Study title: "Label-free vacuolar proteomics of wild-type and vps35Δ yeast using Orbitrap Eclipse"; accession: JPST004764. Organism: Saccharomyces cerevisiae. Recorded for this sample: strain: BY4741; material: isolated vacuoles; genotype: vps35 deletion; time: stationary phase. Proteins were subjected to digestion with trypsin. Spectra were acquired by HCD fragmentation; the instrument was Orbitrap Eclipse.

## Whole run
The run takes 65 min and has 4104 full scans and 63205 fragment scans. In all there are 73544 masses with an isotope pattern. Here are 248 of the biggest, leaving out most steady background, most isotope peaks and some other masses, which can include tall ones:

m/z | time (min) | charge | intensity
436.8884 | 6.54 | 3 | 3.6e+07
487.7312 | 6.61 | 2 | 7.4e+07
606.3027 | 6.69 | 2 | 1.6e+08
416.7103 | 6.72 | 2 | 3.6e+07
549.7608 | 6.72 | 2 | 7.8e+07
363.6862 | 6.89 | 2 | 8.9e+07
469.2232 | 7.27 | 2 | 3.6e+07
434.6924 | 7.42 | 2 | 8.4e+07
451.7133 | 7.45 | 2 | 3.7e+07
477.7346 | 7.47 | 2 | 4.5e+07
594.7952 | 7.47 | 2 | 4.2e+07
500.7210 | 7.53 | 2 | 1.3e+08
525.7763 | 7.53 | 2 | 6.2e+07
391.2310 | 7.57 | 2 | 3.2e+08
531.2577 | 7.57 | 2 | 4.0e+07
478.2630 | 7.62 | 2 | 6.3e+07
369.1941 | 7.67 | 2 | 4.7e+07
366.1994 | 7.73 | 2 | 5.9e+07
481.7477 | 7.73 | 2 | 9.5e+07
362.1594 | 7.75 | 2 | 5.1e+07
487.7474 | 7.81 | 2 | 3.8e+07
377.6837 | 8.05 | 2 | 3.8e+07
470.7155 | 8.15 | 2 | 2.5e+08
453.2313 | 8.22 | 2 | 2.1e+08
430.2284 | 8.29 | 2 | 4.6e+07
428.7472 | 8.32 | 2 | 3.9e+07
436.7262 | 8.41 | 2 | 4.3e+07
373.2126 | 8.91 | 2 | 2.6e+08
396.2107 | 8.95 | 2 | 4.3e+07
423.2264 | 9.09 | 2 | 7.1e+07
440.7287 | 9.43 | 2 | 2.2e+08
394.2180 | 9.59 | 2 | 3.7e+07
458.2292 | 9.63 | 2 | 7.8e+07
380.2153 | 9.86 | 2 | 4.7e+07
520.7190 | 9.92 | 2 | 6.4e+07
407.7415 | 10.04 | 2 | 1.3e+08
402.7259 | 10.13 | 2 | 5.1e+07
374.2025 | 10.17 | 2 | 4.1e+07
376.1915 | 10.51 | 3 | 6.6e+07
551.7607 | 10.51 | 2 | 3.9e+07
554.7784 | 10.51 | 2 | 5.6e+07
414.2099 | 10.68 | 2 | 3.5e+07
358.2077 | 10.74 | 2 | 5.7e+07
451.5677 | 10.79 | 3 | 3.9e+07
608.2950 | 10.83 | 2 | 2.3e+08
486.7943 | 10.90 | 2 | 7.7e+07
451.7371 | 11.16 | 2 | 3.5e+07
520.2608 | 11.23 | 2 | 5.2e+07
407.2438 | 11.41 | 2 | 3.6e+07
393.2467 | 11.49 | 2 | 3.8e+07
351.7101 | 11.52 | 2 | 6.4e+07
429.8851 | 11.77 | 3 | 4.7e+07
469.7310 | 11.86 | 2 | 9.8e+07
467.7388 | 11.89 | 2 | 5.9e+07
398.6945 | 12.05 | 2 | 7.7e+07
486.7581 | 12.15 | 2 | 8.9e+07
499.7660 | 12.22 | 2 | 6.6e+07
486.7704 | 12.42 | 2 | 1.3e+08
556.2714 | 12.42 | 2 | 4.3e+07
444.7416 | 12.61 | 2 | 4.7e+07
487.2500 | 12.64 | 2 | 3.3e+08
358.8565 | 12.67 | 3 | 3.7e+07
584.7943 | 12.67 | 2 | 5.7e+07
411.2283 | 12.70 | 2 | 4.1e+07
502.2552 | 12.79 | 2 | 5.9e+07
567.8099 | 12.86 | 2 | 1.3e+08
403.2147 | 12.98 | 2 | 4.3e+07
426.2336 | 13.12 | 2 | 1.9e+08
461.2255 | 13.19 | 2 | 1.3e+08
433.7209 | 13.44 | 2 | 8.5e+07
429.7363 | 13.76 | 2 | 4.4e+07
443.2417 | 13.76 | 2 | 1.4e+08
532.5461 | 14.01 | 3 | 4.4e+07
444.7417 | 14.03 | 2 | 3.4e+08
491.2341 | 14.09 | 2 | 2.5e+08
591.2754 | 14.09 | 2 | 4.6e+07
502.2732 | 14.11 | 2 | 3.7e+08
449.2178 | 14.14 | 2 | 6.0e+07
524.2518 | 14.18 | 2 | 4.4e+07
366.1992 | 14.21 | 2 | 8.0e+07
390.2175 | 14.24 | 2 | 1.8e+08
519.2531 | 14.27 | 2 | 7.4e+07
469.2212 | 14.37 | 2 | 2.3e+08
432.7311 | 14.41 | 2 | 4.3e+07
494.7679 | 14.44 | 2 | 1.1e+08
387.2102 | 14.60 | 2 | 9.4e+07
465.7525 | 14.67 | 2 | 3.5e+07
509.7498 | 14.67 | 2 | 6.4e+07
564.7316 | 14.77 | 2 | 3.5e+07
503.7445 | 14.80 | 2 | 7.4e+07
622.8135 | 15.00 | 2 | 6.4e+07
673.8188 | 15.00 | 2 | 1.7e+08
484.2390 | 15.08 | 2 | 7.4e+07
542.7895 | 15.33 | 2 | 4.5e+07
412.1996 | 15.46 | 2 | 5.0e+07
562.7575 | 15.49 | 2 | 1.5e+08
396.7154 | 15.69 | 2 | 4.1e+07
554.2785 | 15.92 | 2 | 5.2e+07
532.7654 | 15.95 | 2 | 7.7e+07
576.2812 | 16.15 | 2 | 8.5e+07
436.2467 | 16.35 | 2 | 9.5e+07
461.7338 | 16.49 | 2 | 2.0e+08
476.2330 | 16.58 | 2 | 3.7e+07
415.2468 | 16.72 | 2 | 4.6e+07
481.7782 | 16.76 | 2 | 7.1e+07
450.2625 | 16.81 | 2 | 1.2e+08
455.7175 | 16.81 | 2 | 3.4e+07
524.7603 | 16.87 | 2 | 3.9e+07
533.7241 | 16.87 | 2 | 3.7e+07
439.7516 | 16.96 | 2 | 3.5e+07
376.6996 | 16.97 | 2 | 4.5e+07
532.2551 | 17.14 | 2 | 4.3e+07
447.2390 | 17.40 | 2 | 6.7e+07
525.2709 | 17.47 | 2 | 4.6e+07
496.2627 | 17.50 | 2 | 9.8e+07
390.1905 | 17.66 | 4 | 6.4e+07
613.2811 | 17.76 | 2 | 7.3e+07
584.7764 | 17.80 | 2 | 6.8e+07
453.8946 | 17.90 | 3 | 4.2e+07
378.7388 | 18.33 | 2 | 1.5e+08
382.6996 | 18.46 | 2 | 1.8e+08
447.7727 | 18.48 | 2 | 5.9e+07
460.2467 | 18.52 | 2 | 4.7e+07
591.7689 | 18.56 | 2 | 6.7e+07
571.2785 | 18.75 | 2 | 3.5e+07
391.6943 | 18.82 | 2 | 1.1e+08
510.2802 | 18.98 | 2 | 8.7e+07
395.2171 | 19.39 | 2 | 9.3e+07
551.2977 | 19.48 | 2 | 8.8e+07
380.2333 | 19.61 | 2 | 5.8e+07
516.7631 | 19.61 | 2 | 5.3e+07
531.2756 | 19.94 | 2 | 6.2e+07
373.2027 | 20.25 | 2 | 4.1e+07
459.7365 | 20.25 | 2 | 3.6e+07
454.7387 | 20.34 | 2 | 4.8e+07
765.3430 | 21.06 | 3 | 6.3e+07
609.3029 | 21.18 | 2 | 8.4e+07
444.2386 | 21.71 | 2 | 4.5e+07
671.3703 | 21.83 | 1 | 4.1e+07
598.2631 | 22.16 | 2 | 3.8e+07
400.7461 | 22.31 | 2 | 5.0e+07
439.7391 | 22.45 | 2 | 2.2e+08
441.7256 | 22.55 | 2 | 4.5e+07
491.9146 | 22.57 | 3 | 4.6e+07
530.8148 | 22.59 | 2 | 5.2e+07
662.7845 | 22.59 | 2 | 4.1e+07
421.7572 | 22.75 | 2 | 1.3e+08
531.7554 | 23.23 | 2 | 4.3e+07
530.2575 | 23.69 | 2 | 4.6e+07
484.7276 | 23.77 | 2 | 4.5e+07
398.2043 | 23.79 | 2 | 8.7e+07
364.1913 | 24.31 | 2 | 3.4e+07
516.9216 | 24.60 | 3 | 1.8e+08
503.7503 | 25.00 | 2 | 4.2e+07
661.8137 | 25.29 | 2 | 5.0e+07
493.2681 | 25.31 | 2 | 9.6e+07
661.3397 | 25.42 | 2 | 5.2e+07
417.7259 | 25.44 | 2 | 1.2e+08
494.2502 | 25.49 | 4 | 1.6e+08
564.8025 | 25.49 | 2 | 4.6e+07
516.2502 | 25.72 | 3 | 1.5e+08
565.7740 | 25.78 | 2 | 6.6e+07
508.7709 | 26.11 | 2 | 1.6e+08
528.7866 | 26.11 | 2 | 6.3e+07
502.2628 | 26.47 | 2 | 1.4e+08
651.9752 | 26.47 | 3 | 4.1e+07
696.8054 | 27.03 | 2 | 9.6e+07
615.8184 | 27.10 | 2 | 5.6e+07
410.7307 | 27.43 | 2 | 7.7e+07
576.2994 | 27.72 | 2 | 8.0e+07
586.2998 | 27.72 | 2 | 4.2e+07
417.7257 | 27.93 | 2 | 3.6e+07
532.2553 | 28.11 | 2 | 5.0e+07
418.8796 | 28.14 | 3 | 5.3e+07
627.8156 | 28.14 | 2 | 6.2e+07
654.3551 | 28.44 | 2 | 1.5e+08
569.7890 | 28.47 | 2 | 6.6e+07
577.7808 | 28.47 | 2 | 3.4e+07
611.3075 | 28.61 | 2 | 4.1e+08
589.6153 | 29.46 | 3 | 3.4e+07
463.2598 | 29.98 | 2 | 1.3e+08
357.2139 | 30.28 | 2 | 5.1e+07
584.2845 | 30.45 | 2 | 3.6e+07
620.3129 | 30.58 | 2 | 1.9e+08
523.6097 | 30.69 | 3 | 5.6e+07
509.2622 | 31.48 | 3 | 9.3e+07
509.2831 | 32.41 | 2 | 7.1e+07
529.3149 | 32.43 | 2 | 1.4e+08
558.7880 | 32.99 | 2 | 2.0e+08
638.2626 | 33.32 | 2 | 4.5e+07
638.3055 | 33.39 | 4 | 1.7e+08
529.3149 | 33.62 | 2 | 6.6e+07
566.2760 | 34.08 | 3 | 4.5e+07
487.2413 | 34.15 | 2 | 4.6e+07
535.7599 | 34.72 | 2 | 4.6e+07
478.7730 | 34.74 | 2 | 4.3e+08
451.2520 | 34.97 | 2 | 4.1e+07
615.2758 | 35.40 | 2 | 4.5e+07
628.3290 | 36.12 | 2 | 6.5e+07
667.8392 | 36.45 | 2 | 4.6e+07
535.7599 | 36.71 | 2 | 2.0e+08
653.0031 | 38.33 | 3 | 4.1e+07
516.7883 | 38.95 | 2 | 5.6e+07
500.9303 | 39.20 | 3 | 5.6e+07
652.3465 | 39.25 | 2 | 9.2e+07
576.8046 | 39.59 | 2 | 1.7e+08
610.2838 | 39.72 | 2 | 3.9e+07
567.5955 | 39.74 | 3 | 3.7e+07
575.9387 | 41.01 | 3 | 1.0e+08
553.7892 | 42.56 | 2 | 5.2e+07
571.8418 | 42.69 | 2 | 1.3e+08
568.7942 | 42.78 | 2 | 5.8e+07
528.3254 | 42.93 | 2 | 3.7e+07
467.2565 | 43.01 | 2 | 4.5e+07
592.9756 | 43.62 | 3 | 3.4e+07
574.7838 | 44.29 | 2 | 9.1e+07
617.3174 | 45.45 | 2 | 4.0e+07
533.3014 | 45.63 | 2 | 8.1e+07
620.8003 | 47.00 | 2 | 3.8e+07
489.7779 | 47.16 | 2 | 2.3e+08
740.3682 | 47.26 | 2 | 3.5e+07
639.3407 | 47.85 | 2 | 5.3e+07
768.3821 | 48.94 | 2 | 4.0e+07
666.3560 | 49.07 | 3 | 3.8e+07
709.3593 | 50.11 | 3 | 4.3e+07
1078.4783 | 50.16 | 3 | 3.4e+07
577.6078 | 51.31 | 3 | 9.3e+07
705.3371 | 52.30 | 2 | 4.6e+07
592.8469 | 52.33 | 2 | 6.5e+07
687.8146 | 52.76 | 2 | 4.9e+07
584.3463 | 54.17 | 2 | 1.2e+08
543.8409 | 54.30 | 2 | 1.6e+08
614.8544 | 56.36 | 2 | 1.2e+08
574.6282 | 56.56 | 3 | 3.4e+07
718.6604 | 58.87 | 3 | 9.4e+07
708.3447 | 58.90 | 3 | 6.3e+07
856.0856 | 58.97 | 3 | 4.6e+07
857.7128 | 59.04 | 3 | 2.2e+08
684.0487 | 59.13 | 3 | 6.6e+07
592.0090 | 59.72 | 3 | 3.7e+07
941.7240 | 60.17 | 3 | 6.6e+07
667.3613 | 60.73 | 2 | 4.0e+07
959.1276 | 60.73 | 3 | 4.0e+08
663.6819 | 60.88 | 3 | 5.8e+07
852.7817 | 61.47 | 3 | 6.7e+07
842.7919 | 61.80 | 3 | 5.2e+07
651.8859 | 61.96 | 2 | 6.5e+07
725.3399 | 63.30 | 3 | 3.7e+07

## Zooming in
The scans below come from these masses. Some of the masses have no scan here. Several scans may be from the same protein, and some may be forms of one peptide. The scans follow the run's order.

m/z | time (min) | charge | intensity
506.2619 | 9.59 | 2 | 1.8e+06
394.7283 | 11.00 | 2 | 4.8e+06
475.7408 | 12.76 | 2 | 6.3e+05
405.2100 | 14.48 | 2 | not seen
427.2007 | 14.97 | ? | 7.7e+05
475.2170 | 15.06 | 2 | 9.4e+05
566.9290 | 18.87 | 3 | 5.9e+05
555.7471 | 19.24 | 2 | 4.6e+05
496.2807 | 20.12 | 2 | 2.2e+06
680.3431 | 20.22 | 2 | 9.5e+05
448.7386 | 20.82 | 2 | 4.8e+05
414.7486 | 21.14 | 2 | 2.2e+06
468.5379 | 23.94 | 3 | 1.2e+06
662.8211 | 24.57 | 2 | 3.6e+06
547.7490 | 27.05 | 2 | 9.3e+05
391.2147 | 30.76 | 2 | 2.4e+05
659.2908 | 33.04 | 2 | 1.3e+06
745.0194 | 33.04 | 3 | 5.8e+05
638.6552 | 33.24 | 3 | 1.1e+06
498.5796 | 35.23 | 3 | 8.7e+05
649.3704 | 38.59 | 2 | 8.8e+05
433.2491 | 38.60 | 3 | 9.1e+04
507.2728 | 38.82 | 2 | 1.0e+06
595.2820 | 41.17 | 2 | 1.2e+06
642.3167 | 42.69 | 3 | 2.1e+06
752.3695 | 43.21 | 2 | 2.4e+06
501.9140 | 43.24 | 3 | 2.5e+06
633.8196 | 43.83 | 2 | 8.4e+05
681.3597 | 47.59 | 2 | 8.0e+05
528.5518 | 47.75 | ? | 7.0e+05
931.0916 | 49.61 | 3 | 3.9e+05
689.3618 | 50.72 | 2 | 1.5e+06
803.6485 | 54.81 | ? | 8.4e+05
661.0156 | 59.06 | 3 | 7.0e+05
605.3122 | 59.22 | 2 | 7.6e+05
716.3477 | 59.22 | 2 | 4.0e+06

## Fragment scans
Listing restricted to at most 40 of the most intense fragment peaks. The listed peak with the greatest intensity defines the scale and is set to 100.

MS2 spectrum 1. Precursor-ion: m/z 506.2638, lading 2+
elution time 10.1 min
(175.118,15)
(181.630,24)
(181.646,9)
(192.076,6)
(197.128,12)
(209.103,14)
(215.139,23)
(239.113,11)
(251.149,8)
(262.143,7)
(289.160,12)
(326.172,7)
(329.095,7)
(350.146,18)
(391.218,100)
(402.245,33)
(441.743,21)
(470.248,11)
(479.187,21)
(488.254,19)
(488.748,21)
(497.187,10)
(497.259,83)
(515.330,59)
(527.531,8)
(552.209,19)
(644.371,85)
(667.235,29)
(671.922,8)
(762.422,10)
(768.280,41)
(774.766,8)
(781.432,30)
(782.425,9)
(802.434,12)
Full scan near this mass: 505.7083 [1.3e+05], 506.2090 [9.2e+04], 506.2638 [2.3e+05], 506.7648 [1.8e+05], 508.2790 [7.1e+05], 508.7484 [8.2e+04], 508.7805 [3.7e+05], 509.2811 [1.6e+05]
Potential peptides:
#1 ETHELLNR (confident)
Protein: NuA3 HAT complex component PDP3 (PDP3, Q06188)
Peak annotations: {"y1+": 175.118, "internal TH": 239.113, "y2+": 289.160, "b3-H2O+": 350.146, "y6++": 391.218, "y3+": 402.245, "y7++": 441.743, "b4-H2O+": 479.187, "parent-H2O++": 497.259, "y4+": 515.330, "y5+": 644.371, "y6+": 781.432}

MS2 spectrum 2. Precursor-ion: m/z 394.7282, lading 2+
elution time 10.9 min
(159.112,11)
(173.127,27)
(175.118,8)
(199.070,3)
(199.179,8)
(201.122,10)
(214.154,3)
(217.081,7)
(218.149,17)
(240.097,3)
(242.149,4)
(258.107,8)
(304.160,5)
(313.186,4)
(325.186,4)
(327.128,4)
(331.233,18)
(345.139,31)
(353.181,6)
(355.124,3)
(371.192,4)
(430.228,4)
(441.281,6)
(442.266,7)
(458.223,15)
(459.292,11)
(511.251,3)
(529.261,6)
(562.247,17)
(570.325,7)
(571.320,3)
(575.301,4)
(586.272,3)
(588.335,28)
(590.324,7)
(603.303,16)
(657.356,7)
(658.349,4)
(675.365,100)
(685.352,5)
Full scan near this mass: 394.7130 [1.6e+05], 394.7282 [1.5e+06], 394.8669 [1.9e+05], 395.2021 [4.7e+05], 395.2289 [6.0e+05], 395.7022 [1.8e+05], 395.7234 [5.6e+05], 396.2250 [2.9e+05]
Potential peptides:
#1 LSEQLAK (confident)
Protein: t-SNARE affecting a late Golgi compartment protein 2 (TLG2, Q08144)
Peak annotations: {"a2+": 173.127, "internal SE-H2O": 199.070, "b2+": 201.122, "internal QL-CO": 214.154, "internal SE": 217.081, "y2+": 218.149, "internal EQ-H2O": 240.097, "internal QL": 242.149, "internal EQ": 258.107, "internal QLA": 313.186, "internal SEQ-H2O": 327.128, "y3+": 331.233, "internal SEQ": 345.139, "internal EQL-H2O": 353.181, "internal EQL": 371.192, "a4+": 430.228, "y4-H2O+": 441.281, "y4-NH3+": 442.266, "b4+": 458.223, "y4+": 459.292, "y5-H2O+": 570.325, "y5+": 588.335, "y6-H2O+": 657.356, "y6+": 675.365}

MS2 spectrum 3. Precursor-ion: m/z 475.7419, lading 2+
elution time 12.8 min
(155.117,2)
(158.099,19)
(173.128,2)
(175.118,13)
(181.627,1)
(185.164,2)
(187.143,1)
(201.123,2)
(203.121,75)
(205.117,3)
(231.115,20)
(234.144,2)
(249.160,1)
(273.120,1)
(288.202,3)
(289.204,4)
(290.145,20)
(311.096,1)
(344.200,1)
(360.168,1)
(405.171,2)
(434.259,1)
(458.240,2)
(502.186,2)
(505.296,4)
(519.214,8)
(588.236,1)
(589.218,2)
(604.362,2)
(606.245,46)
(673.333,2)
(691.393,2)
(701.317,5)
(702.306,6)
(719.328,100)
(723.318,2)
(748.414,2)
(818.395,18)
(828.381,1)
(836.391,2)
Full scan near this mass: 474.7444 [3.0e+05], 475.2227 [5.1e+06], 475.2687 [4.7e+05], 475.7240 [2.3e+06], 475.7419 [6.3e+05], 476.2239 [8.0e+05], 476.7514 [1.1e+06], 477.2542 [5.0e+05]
Potential peptides:
#1 SN[+0.9840]GSVASLSK (fairly confident)
Protein: Nucleoporin NUP192 (NUP192, P47054)
Peak annotations: {"y2+": 234.144, "y4+": 434.259, "y5+": 505.296, "y6+": 604.362, "y7+": 691.393, "y8+": 748.414}

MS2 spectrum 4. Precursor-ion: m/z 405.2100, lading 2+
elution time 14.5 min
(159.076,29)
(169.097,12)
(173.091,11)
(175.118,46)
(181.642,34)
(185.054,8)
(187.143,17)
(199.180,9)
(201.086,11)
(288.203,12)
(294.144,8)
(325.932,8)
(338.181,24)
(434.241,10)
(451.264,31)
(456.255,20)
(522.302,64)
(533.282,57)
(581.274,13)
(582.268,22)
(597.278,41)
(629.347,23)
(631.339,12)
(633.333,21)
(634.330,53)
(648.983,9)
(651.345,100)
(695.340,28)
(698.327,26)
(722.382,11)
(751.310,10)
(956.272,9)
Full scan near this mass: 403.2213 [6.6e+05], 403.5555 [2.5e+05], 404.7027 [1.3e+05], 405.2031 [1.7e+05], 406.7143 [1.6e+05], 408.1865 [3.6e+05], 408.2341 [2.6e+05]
Potential peptides:
#1 SAEAYLR (confident)
Protein: t-SNARE affecting a late Golgi compartment protein 2 (TLG2, Q08144)
Peak annotations: {"b2+": 159.076, "internal AE-CO": 173.091, "y1+": 175.118, "internal AE": 201.086, "y2+": 288.203, "y3-NH3+": 434.241, "y3+": 451.264, "y4+": 522.302, "y5-H2O+": 633.333, "y5+": 651.345, "y6+": 722.382}

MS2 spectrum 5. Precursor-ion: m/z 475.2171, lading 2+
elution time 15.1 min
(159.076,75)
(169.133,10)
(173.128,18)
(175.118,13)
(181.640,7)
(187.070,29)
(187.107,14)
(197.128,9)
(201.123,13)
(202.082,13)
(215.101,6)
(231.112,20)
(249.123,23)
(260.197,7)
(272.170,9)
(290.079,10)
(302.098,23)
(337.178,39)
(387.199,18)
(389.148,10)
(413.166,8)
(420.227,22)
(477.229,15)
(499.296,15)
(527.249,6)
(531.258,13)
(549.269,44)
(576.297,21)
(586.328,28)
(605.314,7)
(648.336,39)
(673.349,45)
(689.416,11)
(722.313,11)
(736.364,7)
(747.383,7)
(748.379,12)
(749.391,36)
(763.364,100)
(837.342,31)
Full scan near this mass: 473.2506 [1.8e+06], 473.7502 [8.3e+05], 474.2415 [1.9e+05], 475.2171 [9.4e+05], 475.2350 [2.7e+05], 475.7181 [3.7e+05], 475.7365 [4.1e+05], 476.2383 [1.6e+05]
Potential peptides:
#1 DADVEC[+57.0215]IK (confident)
Protein: Nucleoporin NUP192 (NUP192, P47054)
Peak annotations: {"a2+": 159.076, "b2+": 187.070, "internal DV-CO": 187.107, "internal DV": 215.101, "y2+": 260.197, "internal EC[+57.0215]": 290.079, "b3+": 302.098, "internal VEC[+57.0215]": 389.148, "y3+": 420.227, "y4-H2O+": 531.258, "y4+": 549.269, "y5+": 648.336, "y6+": 763.364}

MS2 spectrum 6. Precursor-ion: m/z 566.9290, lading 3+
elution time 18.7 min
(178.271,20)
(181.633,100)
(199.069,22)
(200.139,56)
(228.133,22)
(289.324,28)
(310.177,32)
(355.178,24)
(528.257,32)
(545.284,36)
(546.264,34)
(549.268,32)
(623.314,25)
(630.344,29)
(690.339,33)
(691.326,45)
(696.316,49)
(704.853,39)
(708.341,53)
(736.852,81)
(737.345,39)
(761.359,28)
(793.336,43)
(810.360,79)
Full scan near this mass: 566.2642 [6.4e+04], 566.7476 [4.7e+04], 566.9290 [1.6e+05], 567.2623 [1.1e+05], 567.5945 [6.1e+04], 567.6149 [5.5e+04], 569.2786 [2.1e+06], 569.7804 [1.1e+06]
Potential peptides:
#1 QPHVTYYNEEQYK (fairly confident)
Protein: cAMP-dependent protein kinase type 1 (TPK1, P06244)
Peak annotations: {"y2+": 310.177, "b5-H2O+": 545.284, "b5-NH3+": 546.264, "y4-H2O+": 549.268, "y5+": 696.316, "b6-H2O+": 708.341, "y11++": 737.345, "internal PHVTYY": 761.359, "y6-NH3+": 793.336, "y6+": 810.360}

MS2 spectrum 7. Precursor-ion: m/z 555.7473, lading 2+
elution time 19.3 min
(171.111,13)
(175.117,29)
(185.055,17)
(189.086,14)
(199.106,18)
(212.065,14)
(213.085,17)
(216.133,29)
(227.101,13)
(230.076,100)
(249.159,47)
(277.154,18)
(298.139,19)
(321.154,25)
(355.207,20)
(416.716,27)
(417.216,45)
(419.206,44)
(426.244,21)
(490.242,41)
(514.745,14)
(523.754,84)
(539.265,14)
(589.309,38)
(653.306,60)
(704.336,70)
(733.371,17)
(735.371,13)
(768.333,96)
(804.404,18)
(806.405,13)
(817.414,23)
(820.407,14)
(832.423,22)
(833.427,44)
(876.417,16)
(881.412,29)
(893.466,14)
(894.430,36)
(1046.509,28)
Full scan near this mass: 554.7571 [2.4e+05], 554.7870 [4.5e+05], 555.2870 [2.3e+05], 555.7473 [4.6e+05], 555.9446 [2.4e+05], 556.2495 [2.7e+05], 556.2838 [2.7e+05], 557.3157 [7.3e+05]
Potential peptides:
#1 DNIDYAPM[+15.9949]R (confident)
Protein: Nucleoporin NUP192 (NUP192, P47054)
Peak annotations: {"y1+": 175.117, "b2-H2O+": 212.065, "b2+": 230.076, "y3-CH4SO+": 355.207, "y3+": 419.206, "y4-CH4SO+": 426.244, "y4+": 490.242, "y5-CH4SO+": 589.309, "y5+": 653.306, "y6-CH4SO+": 704.336, "y6+": 768.333, "y7-CH4SO+": 817.414, "y7+": 881.412}

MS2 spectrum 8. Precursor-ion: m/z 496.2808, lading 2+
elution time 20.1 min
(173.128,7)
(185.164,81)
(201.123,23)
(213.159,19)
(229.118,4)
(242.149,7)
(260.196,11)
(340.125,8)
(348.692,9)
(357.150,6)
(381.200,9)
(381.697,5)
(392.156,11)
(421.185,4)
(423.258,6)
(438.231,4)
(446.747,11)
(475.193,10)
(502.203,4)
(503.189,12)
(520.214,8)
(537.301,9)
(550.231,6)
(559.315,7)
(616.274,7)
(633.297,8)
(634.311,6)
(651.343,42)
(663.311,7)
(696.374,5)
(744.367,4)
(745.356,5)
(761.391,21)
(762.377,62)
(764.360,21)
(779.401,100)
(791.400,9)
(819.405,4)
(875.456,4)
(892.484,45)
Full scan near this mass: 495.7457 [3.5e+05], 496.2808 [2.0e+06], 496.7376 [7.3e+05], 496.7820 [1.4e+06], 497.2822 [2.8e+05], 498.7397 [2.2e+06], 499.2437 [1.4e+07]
Potential peptides:
#1 VLQNNYLK (confident)
Protein: t-SNARE affecting a late Golgi compartment protein 2 (TLG2, Q08144)
Peak annotations: {"a2+": 185.164, "b2+": 213.159, "internal LQ": 242.149, "y2+": 260.196, "internal QNN": 357.150, "internal NNY": 392.156, "y3+": 423.258, "b4-NH3+": 438.231, "y7++": 446.747, "internal QNNY": 520.214, "y4+": 537.301, "y5-NH3+": 634.311, "y5+": 651.343, "y6-NH3+": 762.377, "y6+": 779.401, "y7-NH3+": 875.456, "y7+": 892.484}

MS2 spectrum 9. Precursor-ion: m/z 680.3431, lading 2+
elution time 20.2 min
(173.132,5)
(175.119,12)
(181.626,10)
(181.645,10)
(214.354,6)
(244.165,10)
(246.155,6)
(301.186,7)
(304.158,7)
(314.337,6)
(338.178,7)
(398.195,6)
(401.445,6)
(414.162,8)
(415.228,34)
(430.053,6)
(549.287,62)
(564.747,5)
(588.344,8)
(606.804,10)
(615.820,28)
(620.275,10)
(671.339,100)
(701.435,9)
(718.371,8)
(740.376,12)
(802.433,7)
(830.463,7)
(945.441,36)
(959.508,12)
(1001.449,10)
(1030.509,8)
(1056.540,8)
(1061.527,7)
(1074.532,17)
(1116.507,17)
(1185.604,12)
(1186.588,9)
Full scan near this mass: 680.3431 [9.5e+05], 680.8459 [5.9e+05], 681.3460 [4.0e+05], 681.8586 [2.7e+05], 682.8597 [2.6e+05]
Potential peptides:
#1 ERDEEITQLAR (confident)
Protein: t-SNARE affecting a late Golgi compartment protein 2 (TLG2, Q08144)
Peak annotations: {"y1+": 175.119, "y2+": 246.155, "y5+": 588.344, "y10++": 615.820, "parent-H2O++": 671.339, "y6+": 701.435, "y7+": 830.463, "y8+": 959.508, "b8+": 1001.449, "y9-H2O+": 1056.540, "y9+": 1074.532}

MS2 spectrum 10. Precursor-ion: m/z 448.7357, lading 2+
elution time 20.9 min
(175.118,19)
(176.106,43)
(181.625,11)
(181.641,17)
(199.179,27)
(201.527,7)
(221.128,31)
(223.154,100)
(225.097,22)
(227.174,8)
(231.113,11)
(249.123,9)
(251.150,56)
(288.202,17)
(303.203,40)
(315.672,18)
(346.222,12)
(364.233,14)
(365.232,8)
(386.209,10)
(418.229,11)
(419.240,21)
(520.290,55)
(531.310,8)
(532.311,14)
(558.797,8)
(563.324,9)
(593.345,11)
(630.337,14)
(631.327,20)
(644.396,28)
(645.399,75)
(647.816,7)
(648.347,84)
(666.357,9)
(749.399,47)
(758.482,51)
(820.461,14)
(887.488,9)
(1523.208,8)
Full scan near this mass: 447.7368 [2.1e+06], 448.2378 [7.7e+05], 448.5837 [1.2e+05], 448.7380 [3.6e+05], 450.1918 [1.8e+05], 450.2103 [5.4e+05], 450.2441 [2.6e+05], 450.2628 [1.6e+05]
Potential peptides:
#1 FTQTMLR (confident)
Protein: Probable transporter MCH1 (MCH1, Q07376)
Peak annotations: {"y1+": 175.118, "a2+": 221.128, "b2-H2O+": 231.113, "b2+": 249.123, "y2+": 288.202, "y5-H2O++": 315.672, "y3+": 419.240, "y4+": 520.290, "y5-H2O+": 630.337, "y5-NH3+": 631.327, "y5+": 648.347, "y6+": 749.399}
Looks chimeric with: HIIIDGVK/2 at m/z 447.77, with b2+ 251.150, y3+ 303.203, b3+ 364.233, y4+ 418.229, y5+ 531.310, y6+ 644.396

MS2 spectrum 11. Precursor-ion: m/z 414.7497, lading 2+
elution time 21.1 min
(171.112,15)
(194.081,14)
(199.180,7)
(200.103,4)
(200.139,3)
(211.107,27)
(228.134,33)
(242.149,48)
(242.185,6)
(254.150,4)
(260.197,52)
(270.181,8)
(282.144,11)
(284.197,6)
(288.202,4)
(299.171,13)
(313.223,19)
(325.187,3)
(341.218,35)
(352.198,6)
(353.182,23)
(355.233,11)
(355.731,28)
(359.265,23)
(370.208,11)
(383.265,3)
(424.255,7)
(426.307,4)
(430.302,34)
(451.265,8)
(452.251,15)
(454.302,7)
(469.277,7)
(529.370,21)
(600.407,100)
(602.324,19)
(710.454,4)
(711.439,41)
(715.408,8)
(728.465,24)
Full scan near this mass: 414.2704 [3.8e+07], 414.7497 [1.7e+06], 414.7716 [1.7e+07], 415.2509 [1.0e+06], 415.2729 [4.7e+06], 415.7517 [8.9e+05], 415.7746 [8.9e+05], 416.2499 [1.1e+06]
Potential peptides:
#1 ILNAELR (tentative)
Protein: cAMP-dependent protein kinase type 1 (TPK1, P06244), if the peptide is right
Peak annotations: {"a2+": 199.180, "y2+": 288.202, "a3+": 313.223, "b3+": 341.218, "y5+": 602.324, "y6+": 715.408}

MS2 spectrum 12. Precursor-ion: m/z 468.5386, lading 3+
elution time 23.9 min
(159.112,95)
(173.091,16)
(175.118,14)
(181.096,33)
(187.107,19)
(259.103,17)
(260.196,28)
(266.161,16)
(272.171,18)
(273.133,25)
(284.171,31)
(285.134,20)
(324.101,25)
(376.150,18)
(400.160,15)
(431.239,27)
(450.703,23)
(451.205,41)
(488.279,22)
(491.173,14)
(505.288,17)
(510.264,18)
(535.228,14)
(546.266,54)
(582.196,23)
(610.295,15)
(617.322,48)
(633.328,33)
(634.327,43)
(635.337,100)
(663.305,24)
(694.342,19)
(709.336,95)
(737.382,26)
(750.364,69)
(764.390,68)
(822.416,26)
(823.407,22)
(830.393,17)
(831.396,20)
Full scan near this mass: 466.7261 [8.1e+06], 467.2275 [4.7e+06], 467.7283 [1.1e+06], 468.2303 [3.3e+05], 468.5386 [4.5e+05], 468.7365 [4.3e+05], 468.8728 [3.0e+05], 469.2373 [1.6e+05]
Potential peptides:
#1 YC[+57.0215]SGNIYDFHK (confident)
Protein: Nucleoporin NUP192 (NUP192, P47054)
Peak annotations: {"internal SGN": 259.103, "y2-H2O+": 266.161, "y2+": 284.171, "b2+": 324.101, "internal DFH": 400.160, "y3+": 431.239, "y4+": 546.266, "b5+": 582.196, "y5+": 709.336, "y6+": 822.416}

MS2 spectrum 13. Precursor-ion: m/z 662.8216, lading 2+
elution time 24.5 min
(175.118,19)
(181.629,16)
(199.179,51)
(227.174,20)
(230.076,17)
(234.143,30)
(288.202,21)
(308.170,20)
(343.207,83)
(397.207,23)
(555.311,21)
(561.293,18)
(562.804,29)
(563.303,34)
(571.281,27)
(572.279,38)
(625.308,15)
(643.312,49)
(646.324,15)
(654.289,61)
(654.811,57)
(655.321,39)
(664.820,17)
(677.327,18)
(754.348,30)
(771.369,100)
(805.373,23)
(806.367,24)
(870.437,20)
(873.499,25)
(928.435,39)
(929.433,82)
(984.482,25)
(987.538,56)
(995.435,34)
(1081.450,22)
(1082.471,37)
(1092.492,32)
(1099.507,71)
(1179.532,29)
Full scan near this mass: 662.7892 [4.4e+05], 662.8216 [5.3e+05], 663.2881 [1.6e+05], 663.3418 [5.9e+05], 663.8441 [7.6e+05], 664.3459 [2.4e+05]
Potential peptides:
#1 REGLDIEDYSK (fairly confident)
Protein: t-SNARE affecting a late Golgi compartment protein 2 (TLG2, Q08144)
Peak annotations: {"y2+": 234.143, "y3+": 397.207, "b5+": 571.281, "y6+": 754.348, "b8+": 928.435}

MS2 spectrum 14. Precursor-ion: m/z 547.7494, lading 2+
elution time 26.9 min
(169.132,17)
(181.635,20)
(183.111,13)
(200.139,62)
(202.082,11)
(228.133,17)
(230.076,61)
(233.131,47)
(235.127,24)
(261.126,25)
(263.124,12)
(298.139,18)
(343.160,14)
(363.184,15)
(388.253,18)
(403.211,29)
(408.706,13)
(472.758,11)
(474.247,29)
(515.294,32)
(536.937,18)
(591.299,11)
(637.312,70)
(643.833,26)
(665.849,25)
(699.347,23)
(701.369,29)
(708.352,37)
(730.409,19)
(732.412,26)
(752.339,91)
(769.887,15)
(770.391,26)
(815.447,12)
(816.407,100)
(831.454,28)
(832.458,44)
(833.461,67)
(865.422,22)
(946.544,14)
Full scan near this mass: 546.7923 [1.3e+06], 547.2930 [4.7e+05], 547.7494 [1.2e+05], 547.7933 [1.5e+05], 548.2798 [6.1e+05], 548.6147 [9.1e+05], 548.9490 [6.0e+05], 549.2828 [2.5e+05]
Relative to scan 7, the neutral mass is about 16.00 Da lighter. Shared peaks include scan 7's b2+. Shifted by that mass: that scan's y3+ to 403.211, y4+ to 474.247, y5+ to 637.312, y6+ to 752.339, y7+ to 865.422.
Potential peptides:
#1 DNIDYAPMR (confident)
Protein: Nucleoporin NUP192 (NUP192, P47054)
Peak annotations: {"a2+": 202.082, "b2+": 230.076, "b3+": 343.160, "y3+": 403.211, "y4+": 474.247, "y5+": 637.312, "y6+": 752.339, "y7+": 865.422}

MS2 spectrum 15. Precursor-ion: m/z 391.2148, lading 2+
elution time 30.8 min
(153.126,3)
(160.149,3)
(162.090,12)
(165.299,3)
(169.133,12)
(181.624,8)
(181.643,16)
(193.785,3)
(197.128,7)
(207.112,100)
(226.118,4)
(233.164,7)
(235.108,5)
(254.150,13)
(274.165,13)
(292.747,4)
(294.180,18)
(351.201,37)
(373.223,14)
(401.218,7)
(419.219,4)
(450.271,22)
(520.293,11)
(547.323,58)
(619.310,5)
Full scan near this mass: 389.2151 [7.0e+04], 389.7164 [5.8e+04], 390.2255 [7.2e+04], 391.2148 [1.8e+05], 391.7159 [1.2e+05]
Potential peptides:
#1 SFPVGFK (fairly confident)
Protein: Phospho-2-dehydro-3-deoxyheptonate aldolase, tyrosine-inhibited (ARO4, P32449)
Peak annotations: {"internal PV-CO": 169.133, "internal PV": 197.128, "a2+": 207.112, "b2+": 235.108, "internal PVG": 254.150, "y5++": 274.165, "y2+": 294.180, "y3+": 351.201, "internal FPVG": 401.218, "y4+": 450.271, "y5+": 547.323}

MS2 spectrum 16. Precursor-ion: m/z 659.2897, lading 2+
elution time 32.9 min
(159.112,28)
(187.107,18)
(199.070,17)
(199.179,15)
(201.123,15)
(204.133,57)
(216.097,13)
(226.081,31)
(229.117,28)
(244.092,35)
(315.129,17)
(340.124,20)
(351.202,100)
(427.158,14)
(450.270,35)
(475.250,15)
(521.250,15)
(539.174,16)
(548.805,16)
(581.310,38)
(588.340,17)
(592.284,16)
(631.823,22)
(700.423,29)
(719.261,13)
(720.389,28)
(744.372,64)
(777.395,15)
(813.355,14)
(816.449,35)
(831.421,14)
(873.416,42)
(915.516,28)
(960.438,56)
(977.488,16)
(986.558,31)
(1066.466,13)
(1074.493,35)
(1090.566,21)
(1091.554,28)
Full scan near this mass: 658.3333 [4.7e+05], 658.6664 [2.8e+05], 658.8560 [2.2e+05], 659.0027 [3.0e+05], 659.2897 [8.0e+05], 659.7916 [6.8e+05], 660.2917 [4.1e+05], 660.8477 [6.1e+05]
Potential peptides:
#1 ENNSEYMVFGK (confident)
Protein: Nucleoporin NUP192 (NUP192, P47054)
Peak annotations: {"y2-NH3+": 187.107, "y2+": 204.133, "a2+": 216.097, "b2-H2O+": 226.081, "b2+": 244.092, "b3-H2O+": 340.124, "y3+": 351.202, "b4-H2O+": 427.158, "y4+": 450.270, "y5+": 581.310, "b6-H2O+": 719.261, "y6+": 744.372, "y7+": 873.416, "y8+": 960.438, "y9+": 1074.493}

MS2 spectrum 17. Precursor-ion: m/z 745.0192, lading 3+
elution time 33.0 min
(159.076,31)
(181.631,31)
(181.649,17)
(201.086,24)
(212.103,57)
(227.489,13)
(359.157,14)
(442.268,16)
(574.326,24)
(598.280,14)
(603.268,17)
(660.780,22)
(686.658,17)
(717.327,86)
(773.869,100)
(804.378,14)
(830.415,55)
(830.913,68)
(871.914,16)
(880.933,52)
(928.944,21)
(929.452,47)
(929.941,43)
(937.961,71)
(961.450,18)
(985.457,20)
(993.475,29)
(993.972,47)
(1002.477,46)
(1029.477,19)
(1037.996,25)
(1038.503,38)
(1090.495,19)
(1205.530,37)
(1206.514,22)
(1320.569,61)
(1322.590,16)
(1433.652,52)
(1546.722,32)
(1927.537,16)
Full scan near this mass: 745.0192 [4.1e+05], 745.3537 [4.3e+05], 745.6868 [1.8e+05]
Potential peptides:
#1 ASAENTLLLDDEEEEAAREK (confident)
Protein: t-SNARE affecting a late Golgi compartment protein 2 (TLG2, Q08144)
Peak annotations: {"b2+": 159.076, "internal AE": 201.086, "b3-H2O+": 212.103, "b4+": 359.157, "internal NTLL": 442.268, "y5+": 574.326, "y10++": 603.268, "y11++": 660.780, "y12++": 717.327, "y13++": 773.869, "y14++": 830.415, "y14++ M+1": 830.913, "y15-H2O++": 871.914, "y15++": 880.933, "y16-H2O++": 928.944, "y16-NH3++": 929.452, "y16++": 937.961, "y8+": 961.450, "y17-H2O++": 993.475, "y17-NH3++": 993.972, "y17++": 1002.477, "y18-NH3++": 1029.477, "y18++": 1037.996, "y18++ M+1": 1038.503, "y9+": 1090.495, "y10+": 1205.530, "y11+": 1320.569, "y12+": 1433.652, "y13+": 1546.722}

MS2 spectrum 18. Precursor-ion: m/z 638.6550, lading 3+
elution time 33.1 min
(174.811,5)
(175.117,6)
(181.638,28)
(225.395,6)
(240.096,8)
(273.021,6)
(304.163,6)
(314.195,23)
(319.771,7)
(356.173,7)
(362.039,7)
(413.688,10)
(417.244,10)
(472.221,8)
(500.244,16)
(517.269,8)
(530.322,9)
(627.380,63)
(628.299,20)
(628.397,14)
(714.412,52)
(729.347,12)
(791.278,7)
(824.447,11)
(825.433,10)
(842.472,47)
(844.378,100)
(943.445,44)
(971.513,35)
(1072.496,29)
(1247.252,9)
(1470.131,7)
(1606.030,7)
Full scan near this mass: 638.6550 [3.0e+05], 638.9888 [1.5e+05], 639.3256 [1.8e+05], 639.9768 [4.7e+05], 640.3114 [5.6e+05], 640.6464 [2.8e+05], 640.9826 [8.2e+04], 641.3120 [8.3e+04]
Potential peptides:
#1 RLDDQTDVEQSPLLER (confident)
Protein: Probable transporter MCH1 (MCH1, Q07376)
Peak annotations: {"y1+": 175.117, "y2+": 304.163, "y5++": 314.195, "b6-H2O++": 356.173, "b7-H2O++": 413.688, "y3+": 417.244, "b8++": 472.221, "b4+": 500.244, "y4+": 530.322, "y5+": 627.380, "b5+": 628.299, "y6+": 714.412, "b6+": 729.347, "y7-H2O+": 824.447, "y7-NH3+": 825.433, "y7+": 842.472, "b7+": 844.378, "b8+": 943.445, "y8+": 971.513, "b9+": 1072.496}

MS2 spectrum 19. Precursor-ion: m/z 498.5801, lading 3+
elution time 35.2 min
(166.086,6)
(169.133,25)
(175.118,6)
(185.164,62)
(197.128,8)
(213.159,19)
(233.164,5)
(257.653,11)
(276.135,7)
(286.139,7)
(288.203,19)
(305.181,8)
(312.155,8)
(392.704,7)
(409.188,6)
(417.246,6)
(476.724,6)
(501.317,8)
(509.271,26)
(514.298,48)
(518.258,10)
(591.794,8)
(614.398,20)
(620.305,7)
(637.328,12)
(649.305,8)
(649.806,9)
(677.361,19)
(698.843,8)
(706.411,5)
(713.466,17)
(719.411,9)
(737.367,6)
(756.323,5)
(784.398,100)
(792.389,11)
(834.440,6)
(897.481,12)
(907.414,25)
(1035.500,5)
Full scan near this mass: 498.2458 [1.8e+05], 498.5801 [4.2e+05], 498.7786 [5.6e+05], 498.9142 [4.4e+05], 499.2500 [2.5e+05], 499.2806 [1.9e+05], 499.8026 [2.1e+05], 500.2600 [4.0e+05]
Potential peptides:
#1 PVDFKDDYPELR (confident)
Protein: Glutathione transferase 3 (GTT3, P39996)
Peak annotations: {"a2+": 169.133, "y1+": 175.118, "b2+": 197.128, "y4++": 257.653, "y2+": 288.203, "b3+": 312.155, "b7++": 409.188, "y3+": 417.246, "y4+": 514.298, "y8++": 518.258, "y9++": 591.794, "y10++": 649.305, "y10++ M+1": 649.806, "y5+": 677.361, "y11++": 698.843, "y6+": 792.389, "y7+": 907.414}

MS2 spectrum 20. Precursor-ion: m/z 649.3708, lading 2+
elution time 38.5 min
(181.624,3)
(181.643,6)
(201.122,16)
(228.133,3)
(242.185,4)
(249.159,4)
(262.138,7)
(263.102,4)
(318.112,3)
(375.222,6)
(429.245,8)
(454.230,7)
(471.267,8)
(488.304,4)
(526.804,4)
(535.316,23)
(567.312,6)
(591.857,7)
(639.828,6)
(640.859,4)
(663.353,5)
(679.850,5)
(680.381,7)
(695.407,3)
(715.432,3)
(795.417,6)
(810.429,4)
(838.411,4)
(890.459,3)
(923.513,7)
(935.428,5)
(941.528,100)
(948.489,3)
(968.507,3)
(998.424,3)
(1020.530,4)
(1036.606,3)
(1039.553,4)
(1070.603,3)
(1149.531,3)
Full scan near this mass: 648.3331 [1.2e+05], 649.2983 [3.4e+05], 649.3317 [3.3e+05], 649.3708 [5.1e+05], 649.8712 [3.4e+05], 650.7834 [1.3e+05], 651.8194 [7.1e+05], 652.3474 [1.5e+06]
Potential peptides:
#1 DLKPENILLDK (fairly confident)
#2 DIKPENILLDK (doubtful)
#3 DLKPENLLLDK (doubtful)
The I/L forms fit the peaks equally well.
Protein: cAMP-dependent protein kinase type 1 (TPK1, P06244) (or a close relative)
Peak annotations, taking the likeliest candidate: {"a2+": 201.122, "internal NI": 228.133, "internal LK": 242.185, "y2+": 262.138, "y3+": 375.222, "internal PENI": 454.230, "y8++": 471.267, "y4+": 488.304, "y9-NH3++": 526.804, "y9++": 535.316, "b10-H2O++": 567.312, "y10++": 591.857, "parent-NH3++": 640.859, "y6+": 715.432, "b7+": 810.429, "b8+": 923.513, "y8+": 941.528, "b9+": 1036.606}

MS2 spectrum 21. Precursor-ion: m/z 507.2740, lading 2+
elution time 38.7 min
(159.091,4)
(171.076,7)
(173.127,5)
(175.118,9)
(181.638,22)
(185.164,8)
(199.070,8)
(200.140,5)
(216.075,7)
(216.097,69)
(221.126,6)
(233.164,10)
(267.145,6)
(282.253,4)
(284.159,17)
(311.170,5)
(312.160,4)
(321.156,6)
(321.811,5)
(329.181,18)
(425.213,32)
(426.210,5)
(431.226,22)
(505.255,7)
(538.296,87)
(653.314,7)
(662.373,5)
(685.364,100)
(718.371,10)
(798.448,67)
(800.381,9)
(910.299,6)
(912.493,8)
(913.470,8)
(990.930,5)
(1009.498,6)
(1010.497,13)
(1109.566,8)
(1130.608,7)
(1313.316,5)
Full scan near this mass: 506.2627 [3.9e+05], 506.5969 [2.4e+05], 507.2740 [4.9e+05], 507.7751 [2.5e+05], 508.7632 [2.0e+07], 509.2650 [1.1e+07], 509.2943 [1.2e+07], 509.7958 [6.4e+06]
Potential peptides:
#1 TNLFLSYR (confident)
Protein: t-SNARE affecting a late Golgi compartment protein 2 (TLG2, Q08144)
Peak annotations: {"y1+": 175.118, "b2-NH3+": 199.070, "b2+": 216.097, "b3-H2O+": 311.170, "y2-NH3+": 321.156, "b3+": 329.181, "y3+": 425.213, "y4+": 538.296, "y5+": 685.364, "y6+": 798.448, "y7+": 912.493}

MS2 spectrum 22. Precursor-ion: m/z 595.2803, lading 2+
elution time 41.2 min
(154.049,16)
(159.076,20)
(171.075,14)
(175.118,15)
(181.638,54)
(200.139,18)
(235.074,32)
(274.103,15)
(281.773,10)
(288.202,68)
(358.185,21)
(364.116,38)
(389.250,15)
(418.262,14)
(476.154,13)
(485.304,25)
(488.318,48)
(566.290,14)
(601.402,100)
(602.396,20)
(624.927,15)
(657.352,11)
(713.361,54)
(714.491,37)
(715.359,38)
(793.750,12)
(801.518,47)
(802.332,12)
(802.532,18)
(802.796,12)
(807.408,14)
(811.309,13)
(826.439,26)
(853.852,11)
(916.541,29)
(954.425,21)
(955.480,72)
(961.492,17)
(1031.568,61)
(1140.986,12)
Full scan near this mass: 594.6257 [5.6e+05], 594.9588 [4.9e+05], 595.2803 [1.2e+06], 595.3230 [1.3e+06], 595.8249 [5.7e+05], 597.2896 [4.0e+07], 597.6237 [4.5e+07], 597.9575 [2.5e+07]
Potential peptides:
#1 SM[+15.9949]ELFYDIR (confident)
Protein: Nucleoporin NUP192 (NUP192, P47054)
Peak annotations: {"b2-CH4SO+": 171.075, "y1+": 175.118, "b2+": 235.074, "y2+": 288.202, "b3+": 364.116, "y4+": 566.290, "y5+": 713.361, "y6+": 826.439, "y7+": 955.480}
Looks chimeric with: SADDSIIVTLR/2 at m/z 595.32, with b2+ 159.076, b3+ 274.103, y3+ 389.250, y4+ 488.318, y5+ 601.402, y7+ 801.518, y8+ 916.541, y9+ 1031.568

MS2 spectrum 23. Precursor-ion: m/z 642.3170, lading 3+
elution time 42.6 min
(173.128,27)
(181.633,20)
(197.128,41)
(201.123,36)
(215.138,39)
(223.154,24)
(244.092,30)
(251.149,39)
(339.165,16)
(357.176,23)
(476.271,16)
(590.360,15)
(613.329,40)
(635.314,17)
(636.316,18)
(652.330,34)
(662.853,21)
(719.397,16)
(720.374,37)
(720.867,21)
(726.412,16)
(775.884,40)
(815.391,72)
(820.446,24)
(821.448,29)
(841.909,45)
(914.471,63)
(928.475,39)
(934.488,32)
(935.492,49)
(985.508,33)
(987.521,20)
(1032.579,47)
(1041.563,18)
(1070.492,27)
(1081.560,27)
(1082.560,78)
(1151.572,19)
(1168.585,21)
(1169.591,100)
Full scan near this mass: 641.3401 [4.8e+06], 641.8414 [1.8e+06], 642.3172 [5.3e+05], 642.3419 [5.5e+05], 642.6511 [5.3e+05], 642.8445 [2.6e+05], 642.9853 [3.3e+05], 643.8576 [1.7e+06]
Potential peptides:
#1 ELDQDSIHNFILEHSK (fairly confident)
Protein: NuA3 HAT complex component PDP3 (PDP3, Q06188)
Peak annotations: {"a2+": 215.138, "y5+": 613.329, "parent-H2O+++": 636.316, "y11++": 662.853, "y6+": 726.412, "y13-NH3++": 775.884, "y14++": 841.909, "y8+": 987.521}
Looks chimeric with: ENLLYFEASAK/2 at m/z 642.83, with b2+ 244.092, b3+ 357.176, y6+ 652.330, y7+ 815.391, y8+ 928.475, y9+ 1041.563

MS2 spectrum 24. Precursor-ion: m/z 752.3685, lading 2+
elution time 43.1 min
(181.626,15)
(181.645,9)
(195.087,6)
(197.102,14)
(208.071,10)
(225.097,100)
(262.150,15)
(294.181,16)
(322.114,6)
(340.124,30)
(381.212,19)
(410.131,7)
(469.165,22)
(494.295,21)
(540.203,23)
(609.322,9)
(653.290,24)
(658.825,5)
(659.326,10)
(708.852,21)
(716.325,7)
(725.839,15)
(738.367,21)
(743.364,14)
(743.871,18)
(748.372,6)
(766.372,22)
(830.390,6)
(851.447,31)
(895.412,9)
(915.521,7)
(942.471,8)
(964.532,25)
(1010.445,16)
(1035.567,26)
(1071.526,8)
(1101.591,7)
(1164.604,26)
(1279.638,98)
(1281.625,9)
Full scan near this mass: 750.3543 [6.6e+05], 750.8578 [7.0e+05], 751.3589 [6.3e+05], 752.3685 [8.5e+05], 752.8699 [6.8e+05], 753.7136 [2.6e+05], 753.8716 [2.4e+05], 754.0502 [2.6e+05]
Potential peptides:
#1 SHDEALIEDLSFK (confident)
Protein: t-SNARE affecting a late Golgi compartment protein 2 (TLG2, Q08144)
Peak annotations: {"a2+": 197.102, "b2+": 225.097, "y2+": 294.181, "b3-H2O+": 322.114, "b3+": 340.124, "y3+": 381.212, "b4+": 469.165, "y4+": 494.295, "b5+": 540.203, "y5+": 609.322, "b6+": 653.290, "y12++": 708.852, "y6+": 738.367, "parent-H2O++": 743.364, "parent-H2O++ M+1": 743.871, "b7+": 766.372, "y7+": 851.447, "b8+": 895.412, "y8+": 964.532, "b9+": 1010.445, "y9+": 1035.567, "y10+": 1164.604, "y11+": 1279.638}

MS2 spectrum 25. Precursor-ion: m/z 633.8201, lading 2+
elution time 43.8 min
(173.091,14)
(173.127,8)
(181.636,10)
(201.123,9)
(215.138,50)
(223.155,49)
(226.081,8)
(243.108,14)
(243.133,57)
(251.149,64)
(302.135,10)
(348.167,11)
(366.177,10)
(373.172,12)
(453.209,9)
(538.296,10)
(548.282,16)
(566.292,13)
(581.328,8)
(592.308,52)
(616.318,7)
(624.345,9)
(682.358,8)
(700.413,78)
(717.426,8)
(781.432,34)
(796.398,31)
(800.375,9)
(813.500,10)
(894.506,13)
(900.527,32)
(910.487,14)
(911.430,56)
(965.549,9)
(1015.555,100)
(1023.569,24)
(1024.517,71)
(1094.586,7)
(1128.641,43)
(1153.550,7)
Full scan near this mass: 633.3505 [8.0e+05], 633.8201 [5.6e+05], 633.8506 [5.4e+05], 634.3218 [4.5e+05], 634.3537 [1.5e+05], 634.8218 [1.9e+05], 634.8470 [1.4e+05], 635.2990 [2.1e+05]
Potential peptides:
#1 LEIDGFPNYAK (confident)
Protein: Glutathione transferase 3 (GTT3, P39996)
Peak annotations: {"y2-NH3+": 201.123, "a2+": 215.138, "b2+": 243.133, "y5+": 592.308, "y7+": 796.398, "y8+": 911.430, "y9+": 1024.517, "y10+": 1153.550}
Looks chimeric with: HLDSLPFAPLR/2 at m/z 633.35, with b2+ 251.149, b3+ 366.177, b4+ 453.209, b5+ 566.292, y6+ 700.413, y7+ 813.500, y8+ 900.527, y9+ 1015.555, y10+ 1128.641

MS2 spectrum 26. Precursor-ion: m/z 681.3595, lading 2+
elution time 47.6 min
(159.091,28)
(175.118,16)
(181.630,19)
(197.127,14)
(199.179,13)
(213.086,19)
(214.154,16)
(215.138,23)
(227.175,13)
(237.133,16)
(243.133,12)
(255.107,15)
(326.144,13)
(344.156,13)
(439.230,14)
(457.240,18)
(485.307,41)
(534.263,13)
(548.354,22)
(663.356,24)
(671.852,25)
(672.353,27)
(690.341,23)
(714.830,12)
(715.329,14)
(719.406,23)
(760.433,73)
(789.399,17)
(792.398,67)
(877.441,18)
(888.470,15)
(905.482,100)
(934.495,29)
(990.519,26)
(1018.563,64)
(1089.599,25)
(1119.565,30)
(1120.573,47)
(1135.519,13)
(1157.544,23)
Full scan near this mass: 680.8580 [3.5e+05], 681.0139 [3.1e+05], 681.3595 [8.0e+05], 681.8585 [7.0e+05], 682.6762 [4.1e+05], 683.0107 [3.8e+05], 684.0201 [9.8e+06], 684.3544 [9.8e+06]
Potential peptides:
#1 GGASALIENNLFR (confident)
Protein: Nucleoporin NUP192 (NUP192, P47054)
Peak annotations: {"y1+": 175.118, "b4-H2O+": 255.107, "b5-H2O+": 326.144, "b5+": 344.156, "b6-H2O+": 439.230, "b6+": 457.240, "y5+": 663.356, "parent-H2O++": 672.353, "y6+": 792.398, "y7+": 905.482, "y8+": 1018.563, "y9+": 1089.599}

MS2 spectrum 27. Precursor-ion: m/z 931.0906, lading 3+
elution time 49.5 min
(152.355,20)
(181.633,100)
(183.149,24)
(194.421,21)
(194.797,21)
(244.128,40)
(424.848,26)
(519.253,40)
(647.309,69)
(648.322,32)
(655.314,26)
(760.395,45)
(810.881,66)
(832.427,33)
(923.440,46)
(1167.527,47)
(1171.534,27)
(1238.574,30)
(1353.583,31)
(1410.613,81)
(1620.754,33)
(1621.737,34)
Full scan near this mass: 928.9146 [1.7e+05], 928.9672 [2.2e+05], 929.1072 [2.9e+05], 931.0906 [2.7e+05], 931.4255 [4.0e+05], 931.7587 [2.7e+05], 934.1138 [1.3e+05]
Potential peptides:
#1 NDIANSTTDAPAPIGDADEYIQNETR (fairly confident)
Protein: Golgi SNAP receptor complex member 1 (GOS1, P38736)
Peak annotations: {"y4+": 519.253, "y5+": 647.309, "y6+": 760.395, "y14++": 810.881, "y9+": 1167.527, "b12+": 1171.534, "y10+": 1238.574, "y11+": 1353.583, "y12+": 1410.613, "y14+": 1620.754}

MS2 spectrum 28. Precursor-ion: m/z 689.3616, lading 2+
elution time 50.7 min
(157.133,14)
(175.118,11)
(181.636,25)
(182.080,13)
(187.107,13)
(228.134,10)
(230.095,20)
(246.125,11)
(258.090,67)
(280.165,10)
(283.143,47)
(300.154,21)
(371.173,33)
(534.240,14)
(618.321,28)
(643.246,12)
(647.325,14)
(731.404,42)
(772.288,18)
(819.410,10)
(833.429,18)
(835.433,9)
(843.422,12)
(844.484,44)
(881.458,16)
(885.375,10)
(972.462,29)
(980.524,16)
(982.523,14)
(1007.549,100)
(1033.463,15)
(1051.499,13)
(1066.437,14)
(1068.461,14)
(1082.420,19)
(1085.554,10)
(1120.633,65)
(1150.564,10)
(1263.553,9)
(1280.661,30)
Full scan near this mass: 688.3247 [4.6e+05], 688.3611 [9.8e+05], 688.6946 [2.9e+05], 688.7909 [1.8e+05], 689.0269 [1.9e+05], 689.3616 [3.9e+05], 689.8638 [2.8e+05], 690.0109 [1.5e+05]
Potential peptides:
#1 PC[+57.0215]IYLINLSER (confident)
Protein: Obg-like ATPase 1 (OLA1, P38219)
Peak annotations: {"y1+": 175.118, "internal IN": 228.134, "a2+": 230.095, "b2+": 258.090, "b3+": 371.173, "b4+": 534.240, "y5+": 618.321, "b5+": 647.325, "y6+": 731.404, "y7+": 844.484, "y8+": 1007.549, "y9+": 1120.633, "y10+": 1280.661}

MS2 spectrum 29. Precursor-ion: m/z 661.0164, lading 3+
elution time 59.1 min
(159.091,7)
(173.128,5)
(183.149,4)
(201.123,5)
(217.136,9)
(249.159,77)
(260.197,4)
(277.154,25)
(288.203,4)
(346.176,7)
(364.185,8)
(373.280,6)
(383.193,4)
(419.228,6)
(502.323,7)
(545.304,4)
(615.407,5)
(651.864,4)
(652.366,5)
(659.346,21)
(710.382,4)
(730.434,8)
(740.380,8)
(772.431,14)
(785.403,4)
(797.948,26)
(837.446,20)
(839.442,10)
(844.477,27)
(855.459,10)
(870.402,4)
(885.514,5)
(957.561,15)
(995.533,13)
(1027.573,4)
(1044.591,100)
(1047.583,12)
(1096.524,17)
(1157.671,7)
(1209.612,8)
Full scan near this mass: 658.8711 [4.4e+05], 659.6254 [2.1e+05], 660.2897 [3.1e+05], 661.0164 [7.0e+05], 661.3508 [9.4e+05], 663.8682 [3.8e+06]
Potential peptides:
#1 GDVDPVRDLEIINQELR (fairly confident)
Protein: Obg-like ATPase 1 (OLA1, P38219)
Peak annotations: {"y2+": 288.203, "y4+": 545.304, "y5+": 659.346, "internal PVRDLE": 710.382, "y6+": 772.431, "y13++": 797.948, "y14++": 855.459, "y7+": 885.514, "b10+": 1096.524, "b11+": 1209.612}

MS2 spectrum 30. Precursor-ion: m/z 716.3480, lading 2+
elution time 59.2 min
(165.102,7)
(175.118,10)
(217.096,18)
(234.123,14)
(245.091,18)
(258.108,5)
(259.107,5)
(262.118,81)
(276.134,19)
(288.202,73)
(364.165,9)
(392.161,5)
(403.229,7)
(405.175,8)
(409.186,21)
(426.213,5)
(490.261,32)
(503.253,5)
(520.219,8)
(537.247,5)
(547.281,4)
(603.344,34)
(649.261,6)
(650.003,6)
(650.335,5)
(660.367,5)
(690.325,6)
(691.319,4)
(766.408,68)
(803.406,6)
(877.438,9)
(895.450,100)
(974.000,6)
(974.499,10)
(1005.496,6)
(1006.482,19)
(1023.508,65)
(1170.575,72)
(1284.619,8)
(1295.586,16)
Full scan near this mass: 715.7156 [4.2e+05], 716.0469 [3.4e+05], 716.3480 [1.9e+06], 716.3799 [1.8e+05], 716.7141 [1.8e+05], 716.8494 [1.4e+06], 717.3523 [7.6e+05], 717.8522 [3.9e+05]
Potential peptides:
#1 FNFQEYLSDIR (confident)
Protein: Glutathione transferase 3 (GTT3, P39996)
Peak annotations: {"y1+": 175.118, "a2+": 234.123, "b2-NH3+": 245.091, "internal QE": 258.108, "b2+": 262.118, "internal FQ": 276.134, "y2+": 288.202, "b3-NH3+": 392.161, "y3+": 403.229, "internal FQE": 405.175, "b3+": 409.186, "y4+": 490.261, "y8-H2O++": 503.253, "b4-NH3+": 520.219, "b4+": 537.247, "y5+": 603.344, "b5-NH3+": 649.261, "y6+": 766.408, "y7-H2O+": 877.438, "y7+": 895.450, "y8-H2O+": 1005.496, "y8-NH3+": 1006.482, "y8+": 1023.508, "y9+": 1170.575, "y10+": 1284.619}

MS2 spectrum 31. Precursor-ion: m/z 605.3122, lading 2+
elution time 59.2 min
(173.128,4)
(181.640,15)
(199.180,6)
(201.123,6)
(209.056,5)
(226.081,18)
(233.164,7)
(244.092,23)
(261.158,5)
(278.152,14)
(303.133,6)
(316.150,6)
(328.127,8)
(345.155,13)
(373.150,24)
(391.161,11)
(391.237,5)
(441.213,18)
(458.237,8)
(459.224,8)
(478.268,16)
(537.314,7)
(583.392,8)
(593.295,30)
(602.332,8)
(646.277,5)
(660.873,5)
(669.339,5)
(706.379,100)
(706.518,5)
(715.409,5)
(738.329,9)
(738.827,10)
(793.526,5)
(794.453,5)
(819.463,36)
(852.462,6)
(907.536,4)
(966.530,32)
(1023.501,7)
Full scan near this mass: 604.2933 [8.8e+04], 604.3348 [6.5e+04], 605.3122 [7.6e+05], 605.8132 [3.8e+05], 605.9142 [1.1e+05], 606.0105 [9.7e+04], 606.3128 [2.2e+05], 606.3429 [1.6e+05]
Potential peptides:
#1 ENFILDSLMK (confident)
Protein: Nucleoporin NUP192 (NUP192, P47054)
Peak annotations: {"internal SL-CO": 173.128, "internal SL": 201.123, "b2-H2O+": 226.081, "internal FI-CO": 233.164, "b2+": 244.092, "internal FI": 261.158, "y2+": 278.152, "internal LDS": 316.150, "b3-H2O+": 373.150, "b3+": 391.161, "y3+": 391.237, "y4+": 478.268, "y5+": 593.295, "y6+": 706.379, "y7+": 819.463, "y8+": 966.530}

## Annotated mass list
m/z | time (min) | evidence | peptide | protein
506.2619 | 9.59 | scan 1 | ETHELLNR | PDP3
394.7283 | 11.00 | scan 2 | LSEQLAK | TLG2
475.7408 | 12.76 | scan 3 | SN[+0.9840]GSVASLSK | NUP192
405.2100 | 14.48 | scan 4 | SAEAYLR | TLG2
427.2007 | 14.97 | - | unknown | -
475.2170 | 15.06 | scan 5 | DADVEC[+57.0215]IK | NUP192
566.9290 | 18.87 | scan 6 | QPHVTYYNEEQYK | TPK1
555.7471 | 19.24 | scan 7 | DNIDYAPM[+15.9949]R | NUP192
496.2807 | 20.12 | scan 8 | VLQNNYLK | TLG2
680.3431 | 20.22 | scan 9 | ERDEEITQLAR | TLG2
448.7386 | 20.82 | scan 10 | FTQTMLR | MCH1
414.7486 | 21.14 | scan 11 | ILNAELR (uncertain) | TPK1, if the peptide is right
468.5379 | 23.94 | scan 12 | YC[+57.0215]SGNIYDFHK | NUP192
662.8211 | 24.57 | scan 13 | REGLDIEDYSK | TLG2
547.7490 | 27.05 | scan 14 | DNIDYAPMR | NUP192
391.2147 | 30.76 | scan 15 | SFPVGFK | ARO4
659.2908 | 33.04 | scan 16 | ENNSEYMVFGK | NUP192
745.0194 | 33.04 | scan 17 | ASAENTLLLDDEEEEAAREK | TLG2
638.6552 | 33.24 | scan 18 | RLDDQTDVEQSPLLER | MCH1
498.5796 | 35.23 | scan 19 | PVDFKDDYPELR | GTT3
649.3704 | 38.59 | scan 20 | DLKPENILLDK | TPK1 (or a close relative)
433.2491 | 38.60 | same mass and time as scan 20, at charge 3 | DLKPENILLDK | TPK1 (or a close relative)
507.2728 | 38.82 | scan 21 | TNLFLSYR | TLG2
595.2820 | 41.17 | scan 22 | SM[+15.9949]ELFYDIR | NUP192
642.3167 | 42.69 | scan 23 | ELDQDSIHNFILEHSK | PDP3
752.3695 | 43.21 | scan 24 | SHDEALIEDLSFK | TLG2
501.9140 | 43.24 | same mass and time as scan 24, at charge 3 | SHDEALIEDLSFK | TLG2
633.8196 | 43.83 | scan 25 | LEIDGFPNYAK | GTT3
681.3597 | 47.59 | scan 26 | GGASALIENNLFR | NUP192
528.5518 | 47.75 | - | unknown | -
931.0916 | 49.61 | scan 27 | NDIANSTTDAPAPIGDADEYIQNETR | GOS1
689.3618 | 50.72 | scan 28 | PC[+57.0215]IYLINLSER | OLA1
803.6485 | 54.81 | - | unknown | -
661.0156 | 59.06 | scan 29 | GDVDPVRDLEIINQELR | OLA1
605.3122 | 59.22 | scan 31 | ENFILDSLMK | NUP192
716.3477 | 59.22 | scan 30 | FNFQEYLSDIR | GTT3

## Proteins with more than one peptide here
- Scans 1 and 23: 2 peptides of NuA3 HAT complex component PDP3 (PDP3, Q06188). These scans cover residues 64-79 and 230-237 of its 304 residues.
- Scans 2, 4, 8, 9, 13, 17, 21 and 24: 8 peptides of t-SNARE affecting a late Golgi compartment protein 2 (TLG2, Q08144). These scans cover residues 6-13, 89-95, 109-121, 178-185, 199-229 and 242-259 of its 397 residues.
- Scans 3, 5, 7, 12, 14, 16, 22, 26 and 31: 8 peptides of Nucleoporin NUP192 (NUP192, P47054). These scans cover residues 337-345, 723-733, 952-961, 1066-1074, 1231-1241, 1274-1281, 1472-1481 and 1533-1545 of its 1683 residues.
- Scans 6 and 20: 2 peptides of cAMP-dependent protein kinase type 1 (TPK1, P06244). These scans cover residues 57-69 and 210-220 of its 397 residues. 1 of the peptides could also come from a close relative. Scan 11 may belong here too.
- Scans 10 and 18: 2 peptides of Probable transporter MCH1 (MCH1, Q07376). These scans cover residues 245-260 and 268-274 of its 486 residues.
- Scans 19, 25 and 30: 3 peptides of Glutathione transferase 3 (GTT3, P39996). These scans cover residues 22-32, 50-61 and 160-170 of its 337 residues.
- Scans 28 and 29: 2 peptides of Obg-like ATPase 1 (OLA1, P38219). These scans cover residues 137-153 and 226-236 of its 394 residues.